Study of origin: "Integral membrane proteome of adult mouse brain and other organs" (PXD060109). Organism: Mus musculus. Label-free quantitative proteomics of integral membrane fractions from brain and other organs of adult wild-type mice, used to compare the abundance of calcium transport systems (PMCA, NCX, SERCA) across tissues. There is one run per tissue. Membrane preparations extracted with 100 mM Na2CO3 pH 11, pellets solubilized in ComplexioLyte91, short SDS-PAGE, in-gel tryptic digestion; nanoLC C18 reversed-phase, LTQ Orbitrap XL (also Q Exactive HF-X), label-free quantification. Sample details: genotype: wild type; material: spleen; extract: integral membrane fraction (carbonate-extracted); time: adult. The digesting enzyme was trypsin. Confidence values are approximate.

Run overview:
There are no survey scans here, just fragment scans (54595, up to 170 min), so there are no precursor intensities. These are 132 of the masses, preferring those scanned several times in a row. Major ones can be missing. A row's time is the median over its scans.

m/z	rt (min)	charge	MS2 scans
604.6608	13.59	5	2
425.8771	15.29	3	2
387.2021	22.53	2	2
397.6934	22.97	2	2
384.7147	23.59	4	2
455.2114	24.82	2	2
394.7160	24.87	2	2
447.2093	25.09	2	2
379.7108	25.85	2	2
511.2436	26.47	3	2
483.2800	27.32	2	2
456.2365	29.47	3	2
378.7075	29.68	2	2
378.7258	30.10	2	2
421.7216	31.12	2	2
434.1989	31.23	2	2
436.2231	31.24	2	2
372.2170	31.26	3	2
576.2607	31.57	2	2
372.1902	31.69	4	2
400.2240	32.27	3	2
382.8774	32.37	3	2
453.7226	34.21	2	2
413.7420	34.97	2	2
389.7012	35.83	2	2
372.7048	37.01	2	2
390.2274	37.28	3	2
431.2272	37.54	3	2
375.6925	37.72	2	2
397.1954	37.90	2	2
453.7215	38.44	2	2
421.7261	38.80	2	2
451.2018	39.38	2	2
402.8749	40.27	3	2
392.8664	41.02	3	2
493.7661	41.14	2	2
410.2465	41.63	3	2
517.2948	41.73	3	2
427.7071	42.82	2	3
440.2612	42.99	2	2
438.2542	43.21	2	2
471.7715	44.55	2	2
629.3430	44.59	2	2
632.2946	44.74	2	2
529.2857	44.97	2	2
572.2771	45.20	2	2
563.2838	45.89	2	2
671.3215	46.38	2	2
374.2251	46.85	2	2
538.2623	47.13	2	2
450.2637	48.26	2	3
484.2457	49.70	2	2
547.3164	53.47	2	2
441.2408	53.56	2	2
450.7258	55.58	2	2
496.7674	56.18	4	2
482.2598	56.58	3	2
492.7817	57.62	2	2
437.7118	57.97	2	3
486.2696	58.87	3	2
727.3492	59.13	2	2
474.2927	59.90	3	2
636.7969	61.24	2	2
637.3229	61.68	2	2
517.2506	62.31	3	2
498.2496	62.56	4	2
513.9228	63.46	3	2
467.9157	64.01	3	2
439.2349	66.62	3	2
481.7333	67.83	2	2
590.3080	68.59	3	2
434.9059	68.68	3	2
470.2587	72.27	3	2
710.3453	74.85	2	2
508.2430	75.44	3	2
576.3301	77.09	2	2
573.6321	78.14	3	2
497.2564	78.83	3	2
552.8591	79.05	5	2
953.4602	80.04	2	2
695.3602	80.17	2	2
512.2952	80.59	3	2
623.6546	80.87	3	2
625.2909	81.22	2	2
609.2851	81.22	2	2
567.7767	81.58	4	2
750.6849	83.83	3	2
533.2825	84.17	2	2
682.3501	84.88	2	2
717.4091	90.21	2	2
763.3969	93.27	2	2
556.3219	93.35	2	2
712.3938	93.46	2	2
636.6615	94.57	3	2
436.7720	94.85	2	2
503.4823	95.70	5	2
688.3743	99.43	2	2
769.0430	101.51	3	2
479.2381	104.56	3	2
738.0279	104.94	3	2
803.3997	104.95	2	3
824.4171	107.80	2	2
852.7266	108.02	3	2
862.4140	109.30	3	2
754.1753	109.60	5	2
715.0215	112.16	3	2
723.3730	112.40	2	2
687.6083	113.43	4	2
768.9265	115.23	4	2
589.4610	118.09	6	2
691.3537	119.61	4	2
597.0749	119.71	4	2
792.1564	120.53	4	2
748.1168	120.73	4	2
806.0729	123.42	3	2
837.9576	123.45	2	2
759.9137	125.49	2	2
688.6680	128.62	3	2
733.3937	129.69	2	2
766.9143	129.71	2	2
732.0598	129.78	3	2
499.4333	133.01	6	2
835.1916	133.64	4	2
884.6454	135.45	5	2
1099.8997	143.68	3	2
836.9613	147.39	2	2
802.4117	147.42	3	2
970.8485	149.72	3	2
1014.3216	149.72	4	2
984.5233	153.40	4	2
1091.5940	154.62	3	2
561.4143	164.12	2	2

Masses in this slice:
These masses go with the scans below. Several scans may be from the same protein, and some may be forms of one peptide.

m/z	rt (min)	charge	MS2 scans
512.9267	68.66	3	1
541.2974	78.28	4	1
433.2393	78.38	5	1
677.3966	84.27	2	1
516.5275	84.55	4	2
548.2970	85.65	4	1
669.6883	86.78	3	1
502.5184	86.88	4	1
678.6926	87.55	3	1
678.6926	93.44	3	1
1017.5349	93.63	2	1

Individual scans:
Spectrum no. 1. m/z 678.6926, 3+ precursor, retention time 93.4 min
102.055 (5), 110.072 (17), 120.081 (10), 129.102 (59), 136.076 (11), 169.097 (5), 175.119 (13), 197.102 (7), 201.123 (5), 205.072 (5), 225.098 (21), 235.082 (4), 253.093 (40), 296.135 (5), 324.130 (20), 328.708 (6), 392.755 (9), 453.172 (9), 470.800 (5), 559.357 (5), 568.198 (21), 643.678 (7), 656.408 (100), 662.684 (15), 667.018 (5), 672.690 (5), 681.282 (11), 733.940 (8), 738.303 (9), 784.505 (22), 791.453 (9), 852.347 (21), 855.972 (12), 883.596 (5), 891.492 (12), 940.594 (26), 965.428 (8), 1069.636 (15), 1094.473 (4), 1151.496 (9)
Top candidate: [+27.9949]-SHAEDLGNLEGVKPAVLTR
P(correct): 0.70
Close rivals: S[+27.9949]HAEDLGNLEGVKPAVLTR (prob. 0.15)
The fragments leave the site open.
From: Band 3 anion transport protein (Slc4a1, P04919)
Ion assignments (first sequence): 102.055: immonium E; 110.072: immonium H; 169.097: PA internal; 175.119: y1; 225.098: a2; 235.082: b2-H2O; 253.093: b2; 296.135: a3; 324.130: b3; 328.708: y6²⁺; 392.755: y7²⁺; 453.172: b4; 470.800: y9²⁺; 559.357: y5; 568.198: b5; 656.408: y6; 672.690: parent-H2O³⁺; 681.282: b6; 733.940: y14²⁺; 738.303: b7; 784.505: y7; 791.453: y15²⁺; 852.347: b8; 855.972: y16²⁺; 891.492: y17²⁺; 940.594: y9; 965.428: b9; 1069.636: y10; 1094.473: b10; 1151.496: b11

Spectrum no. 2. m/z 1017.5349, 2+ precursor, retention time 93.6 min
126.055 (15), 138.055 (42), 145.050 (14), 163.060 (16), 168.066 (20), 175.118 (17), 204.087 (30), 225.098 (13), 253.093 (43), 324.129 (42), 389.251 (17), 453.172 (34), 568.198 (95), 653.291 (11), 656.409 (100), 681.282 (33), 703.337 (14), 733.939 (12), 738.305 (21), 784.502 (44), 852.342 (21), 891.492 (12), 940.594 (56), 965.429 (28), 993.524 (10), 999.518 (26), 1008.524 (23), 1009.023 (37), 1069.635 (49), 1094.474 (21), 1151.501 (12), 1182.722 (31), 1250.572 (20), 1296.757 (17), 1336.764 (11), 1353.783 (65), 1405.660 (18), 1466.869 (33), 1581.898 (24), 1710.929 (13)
Top candidate: [+27.9949]-SHAEDLGNLEGVKPAVLTR
P(correct): 0.70
Close rivals: S[+27.9949]HAEDLGNLEGVKPAVLTR (prob. 0.15)
The fragments leave the site open.
From: Band 3 anion transport protein (Slc4a1, P04919)
Ion assignments (first sequence): 175.118: y1; 225.098: a2; 253.093: b2; 324.129: b3; 389.251: y3; 453.172: b4; 568.198: b5; 653.291: a6; 656.409: y6; 681.282: b6; 733.939: y14²⁺; 738.305: b7; 784.502: y7; 852.342: b8; 891.492: y17²⁺; 940.594: y9; 965.429: b9; 1008.524: parent-H2O²⁺; 1009.023: parent-NH3²⁺; 1069.635: y10; 1094.474: b10; 1151.501: b11; 1182.722: y11; 1250.572: b12; 1296.757: y12; 1336.764: y13-NH3; 1353.783: y13; 1466.869: y14; 1581.898: y15; 1710.929: y16

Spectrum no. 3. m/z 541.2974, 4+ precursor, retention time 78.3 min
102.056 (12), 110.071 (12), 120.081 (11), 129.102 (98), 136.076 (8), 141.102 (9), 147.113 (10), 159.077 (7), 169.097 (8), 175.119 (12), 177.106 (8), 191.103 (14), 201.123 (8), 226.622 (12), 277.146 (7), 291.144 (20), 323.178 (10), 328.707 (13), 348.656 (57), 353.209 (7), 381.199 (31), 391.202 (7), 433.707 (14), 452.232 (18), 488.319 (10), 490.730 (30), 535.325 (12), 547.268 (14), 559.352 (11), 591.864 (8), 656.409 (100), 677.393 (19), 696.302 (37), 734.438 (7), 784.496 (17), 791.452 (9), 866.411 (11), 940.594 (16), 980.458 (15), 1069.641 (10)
Top candidate: RSHAEDLGNLEGVKPAVLTR
P(correct): 0.99
From: Band 3 anion transport protein (Slc4a1, P04919)
Ion assignments: 102.056: immonium E; 110.071: immonium H; 141.102: PA-CO internal; 169.097: PA internal; 175.119: y1; 191.103: b3²⁺; 226.622: b4²⁺; 291.144: b5²⁺; 328.707: y6²⁺; 348.656: b6²⁺; 353.209: a3; 381.199: b3; 433.707: b8²⁺; 452.232: b4; 488.319: y4; 490.730: b9²⁺; 535.325: y10²⁺; 547.268: b10²⁺; 559.352: y5; 591.864: y11²⁺; 656.409: y6; 677.393: y13²⁺; 696.302: b6; 784.496: y7; 791.452: y15²⁺; 866.411: b8; 940.594: y9; 980.458: b9; 1069.641: y10

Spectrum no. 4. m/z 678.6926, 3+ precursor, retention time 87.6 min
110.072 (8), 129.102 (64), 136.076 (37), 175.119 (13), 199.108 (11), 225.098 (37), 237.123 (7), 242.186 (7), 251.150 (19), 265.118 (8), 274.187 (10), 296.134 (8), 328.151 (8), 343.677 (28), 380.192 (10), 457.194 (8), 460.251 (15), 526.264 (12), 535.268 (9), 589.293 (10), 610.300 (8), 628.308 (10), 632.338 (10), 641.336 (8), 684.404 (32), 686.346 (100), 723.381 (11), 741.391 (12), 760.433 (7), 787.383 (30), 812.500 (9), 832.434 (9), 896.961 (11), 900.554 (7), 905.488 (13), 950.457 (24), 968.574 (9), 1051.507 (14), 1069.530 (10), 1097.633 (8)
Top candidate: SHAEDLGNLEGVKPAVLT[+27.9949]R
P(correct): 0.35
From: Band 3 anion transport protein (Slc4a1, P04919), if the peptide is right
Ion assignments: 110.072: immonium H; 175.119: y1; 225.098: b2; 296.134: b3; 684.404: y6; 812.500: y7; 905.488: y17²⁺; 1097.633: y10

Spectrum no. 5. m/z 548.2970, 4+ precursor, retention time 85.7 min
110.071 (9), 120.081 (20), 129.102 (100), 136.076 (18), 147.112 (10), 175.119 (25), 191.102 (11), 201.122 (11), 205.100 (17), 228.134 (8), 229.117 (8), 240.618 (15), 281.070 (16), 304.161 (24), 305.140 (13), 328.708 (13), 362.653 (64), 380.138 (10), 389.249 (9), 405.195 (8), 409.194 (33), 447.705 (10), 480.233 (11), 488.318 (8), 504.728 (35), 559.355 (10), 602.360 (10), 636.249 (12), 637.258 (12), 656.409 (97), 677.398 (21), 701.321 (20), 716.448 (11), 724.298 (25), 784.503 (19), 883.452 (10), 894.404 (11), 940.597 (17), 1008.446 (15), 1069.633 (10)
Against scan 3, this peptide measures about 28.00 Da heavier. The peaks in common include that scan's y4, y5, y6, y6²⁺, y7, y9, y10 and y13²⁺. Shifted by that mass, divided by the ion's charge: scan 3's b3 to 409.194, b3²⁺ to 205.100, b4 to 480.233, b4²⁺ to 240.618, b5²⁺ to 305.140.
Top candidate: [+27.9949]-RSHAEDLGNLEGVKPAVLTR
P(correct): 0.80
Close rivals: RS[+27.9949]HAEDLGNLEGVKPAVLTR (prob. 0.10)
The fragments leave the site open.
From: Band 3 anion transport protein (Slc4a1, P04919)
Ion assignments (first sequence): 110.071: immonium H; 175.119: y1; 201.122: DL-CO internal; 205.100: b3²⁺; 228.134: NL internal; 229.117: DL internal; 240.618: b4²⁺; 305.140: b5²⁺; 328.708: y6²⁺; 362.653: b6²⁺; 389.249: y3; 409.194: b3; 447.705: b8²⁺; 480.233: b4; 488.318: y4; 504.728: b9²⁺; 559.355: y5; 656.409: y6; 677.398: y13²⁺; 724.298: b6; 784.503: y7; 894.404: b8; 940.597: y9; 1008.446: b9; 1069.633: y10

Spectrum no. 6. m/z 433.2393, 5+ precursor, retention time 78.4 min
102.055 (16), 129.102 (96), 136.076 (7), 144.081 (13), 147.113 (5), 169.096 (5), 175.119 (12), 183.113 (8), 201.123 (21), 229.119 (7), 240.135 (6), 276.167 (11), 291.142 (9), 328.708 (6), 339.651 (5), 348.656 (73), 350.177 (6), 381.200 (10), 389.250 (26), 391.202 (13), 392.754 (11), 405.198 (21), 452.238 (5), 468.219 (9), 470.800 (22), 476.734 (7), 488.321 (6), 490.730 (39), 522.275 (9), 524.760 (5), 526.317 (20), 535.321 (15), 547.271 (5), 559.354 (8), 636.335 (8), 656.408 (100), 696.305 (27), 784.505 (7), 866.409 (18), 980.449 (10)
The same neutral mass as scan 3, in a different charge state and at about the same time. The peaks in common include that scan's b10²⁺, y1, y4, y5, y6, y6²⁺, y7 and y10²⁺.
Top candidate: RSHAEDLGNLEGVKPAVLTR
P(correct): 0.99
From: Band 3 anion transport protein (Slc4a1, P04919)
Ion assignments: 102.055: immonium E; 169.096: PA internal; 175.119: y1; 201.123: DL-CO internal; 229.119: DL internal; 276.167: y2; 291.142: b5²⁺; 328.708: y6²⁺; 339.651: b6-H2O²⁺; 348.656: b6²⁺; 381.200: b3; 389.250: y3; 392.754: y7²⁺; 405.198: b7²⁺; 452.238: b4; 470.800: y9²⁺; 488.321: y4; 490.730: b9²⁺; 526.317: y10-H2O²⁺; 535.321: y10²⁺; 547.271: b10²⁺; 559.354: y5; 656.408: y6; 696.305: b6; 784.505: y7; 866.409: b8; 980.449: b9

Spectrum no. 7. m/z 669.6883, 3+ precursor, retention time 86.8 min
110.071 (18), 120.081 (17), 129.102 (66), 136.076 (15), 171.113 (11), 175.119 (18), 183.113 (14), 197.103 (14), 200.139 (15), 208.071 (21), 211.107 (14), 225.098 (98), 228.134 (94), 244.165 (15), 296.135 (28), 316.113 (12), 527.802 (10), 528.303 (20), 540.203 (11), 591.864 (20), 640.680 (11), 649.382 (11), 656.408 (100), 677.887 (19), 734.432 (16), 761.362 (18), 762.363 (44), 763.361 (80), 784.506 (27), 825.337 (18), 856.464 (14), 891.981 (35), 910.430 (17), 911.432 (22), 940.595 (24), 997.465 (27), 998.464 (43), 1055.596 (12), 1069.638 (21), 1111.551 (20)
Against scan 6, this peptide measures about 155.12 Da lighter. Recurring here: that scan's y1, y6 and y7. Shifted by that mass: that scan's b9 to 825.337 (b8 here).
Top candidate: SHAEDLGN[+0.9840]LEGVKPAVLTR
P(correct): 0.99
From: Band 3 anion transport protein (Slc4a1, P04919)
Ion assignments: 110.071: immonium H; 171.113: LG internal; 175.119: y1; 197.103: a2; 225.098: b2; 296.135: b3; 316.113: AED internal; 540.203: b5; 591.864: y11²⁺; 640.680: y18³⁺; 649.382: y12²⁺; 656.408: y6; 677.887: y13²⁺; 734.432: y14²⁺; 784.506: y7; 825.337: b8; 856.464: y16²⁺; 891.981: y17²⁺; 940.595: y9; 1069.638: y10

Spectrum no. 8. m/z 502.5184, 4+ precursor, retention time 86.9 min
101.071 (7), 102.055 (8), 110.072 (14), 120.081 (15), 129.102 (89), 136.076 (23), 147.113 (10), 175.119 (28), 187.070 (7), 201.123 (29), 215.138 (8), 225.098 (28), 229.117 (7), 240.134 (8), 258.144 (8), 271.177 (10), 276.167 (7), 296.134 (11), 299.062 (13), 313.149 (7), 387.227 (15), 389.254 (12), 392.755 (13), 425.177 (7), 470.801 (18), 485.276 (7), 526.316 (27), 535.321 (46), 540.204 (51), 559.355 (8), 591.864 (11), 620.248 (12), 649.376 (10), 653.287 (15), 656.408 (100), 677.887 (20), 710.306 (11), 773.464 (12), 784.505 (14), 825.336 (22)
The same neutral mass as scan 7, at another charge and at about the same time. Shared peaks include scan 7's b5, b8, y1, y6, y7, y11²⁺, y12²⁺ and y13²⁺.
Top candidate: SHAEDLGN[+0.9840]LEGVKPAVLTR
P(correct): 0.99
From: Band 3 anion transport protein (Slc4a1, P04919)
Ion assignments: 102.055: immonium E; 110.072: immonium H; 175.119: y1; 187.070: EG internal; 201.123: DL-CO internal; 215.138: LT internal; 225.098: b2; 229.117: DL internal; 271.177: y5-H2O²⁺; 276.167: y2; 296.134: b3; 389.254: y3; 392.755: y7²⁺; 425.177: b4; 470.801: y9²⁺; 526.316: y10-H2O²⁺; 535.321: y10²⁺; 540.204: b5; 559.355: y5; 591.864: y11²⁺; 649.376: y12²⁺; 653.287: b6; 656.408: y6; 677.887: y13²⁺; 710.306: b7; 784.505: y7; 825.336: b8

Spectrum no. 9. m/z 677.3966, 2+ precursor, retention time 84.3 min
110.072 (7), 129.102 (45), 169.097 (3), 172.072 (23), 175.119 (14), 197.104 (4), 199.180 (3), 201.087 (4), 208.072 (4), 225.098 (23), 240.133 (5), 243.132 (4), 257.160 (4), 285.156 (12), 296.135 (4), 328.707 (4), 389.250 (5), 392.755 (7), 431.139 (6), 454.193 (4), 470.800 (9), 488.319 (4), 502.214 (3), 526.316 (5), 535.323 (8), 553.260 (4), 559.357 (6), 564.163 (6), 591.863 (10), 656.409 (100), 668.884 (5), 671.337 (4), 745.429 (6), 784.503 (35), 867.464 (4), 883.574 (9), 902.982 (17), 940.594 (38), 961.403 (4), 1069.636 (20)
Against scan 6, this peptide measures about 808.38 Da lighter. Shared peaks include that scan's y4, y5, y6, y6²⁺, y7, y7²⁺, y9²⁺ and y10²⁺. Moved by the same mass: scan 6's b9 to 172.072 (b2 here).
Top candidate: GNLEGVKPAVLTR
P(correct): 0.99
From: Band 3 anion transport protein (Slc4a1, P04919)
Ion assignments: 169.097: PA internal; 172.072: b2; 175.119: y1; 243.132: LE internal; 257.160: a3; 285.156: b3; 328.707: y6²⁺; 389.250: y3; 392.755: y7²⁺; 454.193: b5-NH3; 470.800: y9²⁺; 488.319: y4; 526.316: y10-H2O²⁺; 535.323: y10²⁺; 553.260: b6-NH3; 559.357: y5; 591.863: y11²⁺; 656.409: y6; 668.884: parent-NH3²⁺; 784.503: y7; 883.574: y8; 940.594: y9; 1069.636: y10

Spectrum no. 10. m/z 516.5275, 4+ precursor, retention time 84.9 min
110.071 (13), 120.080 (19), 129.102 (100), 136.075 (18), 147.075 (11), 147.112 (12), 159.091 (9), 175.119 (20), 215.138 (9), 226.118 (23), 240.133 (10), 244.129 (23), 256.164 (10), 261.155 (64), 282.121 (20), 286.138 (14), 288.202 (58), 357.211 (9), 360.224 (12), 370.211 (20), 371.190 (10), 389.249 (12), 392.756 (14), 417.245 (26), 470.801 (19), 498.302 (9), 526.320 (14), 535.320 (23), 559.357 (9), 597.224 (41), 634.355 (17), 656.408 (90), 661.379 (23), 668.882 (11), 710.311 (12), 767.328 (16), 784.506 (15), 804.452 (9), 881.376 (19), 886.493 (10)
Top candidate: SH[+57.0215]AEDLGNLEGVKPAVLTR
P(correct): 0.50
Close rivals: [+57.0215]-SHAEDLGNLEGVKPAVLTR (prob. 0.25)
The fragments leave the site open.
From: Band 3 anion transport protein (Slc4a1, P04919), if the peptide is right
Ion assignments (first sequence): 110.071: immonium H; 175.119: y1; 215.138: LT internal; 282.121: b2; 286.138: DLG internal; 357.211: y10³⁺; 389.249: y3; 392.756: y7²⁺; 470.801: y9²⁺; 526.320: y10-H2O²⁺; 535.320: y10²⁺; 559.357: y5; 597.224: b5; 656.408: y6; 668.882: y13-NH3²⁺; 710.311: b6; 767.328: b7; 784.506: y7; 881.376: b8

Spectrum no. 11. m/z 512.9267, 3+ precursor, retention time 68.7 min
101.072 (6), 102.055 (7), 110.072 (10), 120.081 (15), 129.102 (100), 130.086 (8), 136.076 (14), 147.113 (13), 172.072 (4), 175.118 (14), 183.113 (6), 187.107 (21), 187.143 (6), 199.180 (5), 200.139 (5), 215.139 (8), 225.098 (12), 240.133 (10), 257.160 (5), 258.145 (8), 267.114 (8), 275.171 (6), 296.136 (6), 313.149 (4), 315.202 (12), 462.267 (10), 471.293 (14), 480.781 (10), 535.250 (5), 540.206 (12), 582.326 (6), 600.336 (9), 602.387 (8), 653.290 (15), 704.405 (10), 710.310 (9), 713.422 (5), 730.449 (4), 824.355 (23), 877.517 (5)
Against scan 7, the neutral mass is about 470.28 Da lighter. Shared peaks include that scan's b2, b3 and b5.
Top candidate: SHAEDLGNLEGVKPA
P(correct): 0.99
From: Band 3 anion transport protein (Slc4a1, P04919)
Ion assignments: 102.055: immonium E; 110.072: immonium H; 187.107: y2; 225.098: b2; 296.136: b3; 315.202: y3; 471.293: y5; 540.206: b5; 582.326: y6-H2O; 600.336: y6; 653.290: b6; 710.310: b7; 713.422: y7; 824.355: b8

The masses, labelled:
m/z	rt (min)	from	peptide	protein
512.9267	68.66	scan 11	SHAEDLGNLEGVKPA	Slc4a1
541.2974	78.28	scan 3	RSHAEDLGNLEGVKPAVLTR	Slc4a1
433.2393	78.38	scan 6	RSHAEDLGNLEGVKPAVLTR	Slc4a1
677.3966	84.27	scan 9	GNLEGVKPAVLTR	Slc4a1
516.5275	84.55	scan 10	SH[+57.0215]AEDLGNLEGVKPAVLTR (only a guess)	Slc4a1, if the peptide is right
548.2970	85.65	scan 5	[+27.9949]-RSHAEDLGNLEGVKPAVLTR (site uncertain)	Slc4a1
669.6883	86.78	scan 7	SHAEDLGN[+0.9840]LEGVKPAVLTR	Slc4a1
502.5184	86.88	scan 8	SHAEDLGN[+0.9840]LEGVKPAVLTR	Slc4a1
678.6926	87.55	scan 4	SHAEDLGNLEGVKPAVLT[+27.9949]R (only a guess)	Slc4a1, if the peptide is right
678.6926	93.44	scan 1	[+27.9949]-SHAEDLGNLEGVKPAVLTR (site uncertain)	Slc4a1
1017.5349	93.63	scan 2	[+27.9949]-SHAEDLGNLEGVKPAVLTR (site uncertain)	Slc4a1

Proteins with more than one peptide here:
- Scans 1, 2, 3, 5, 6, 7, 8, 9 and 11: 4 peptides of Band 3 anion transport protein (Slc4a1, P04919). These scans cover residues 175-194 of its 929 residues. Scans 4 and 10 may belong here too.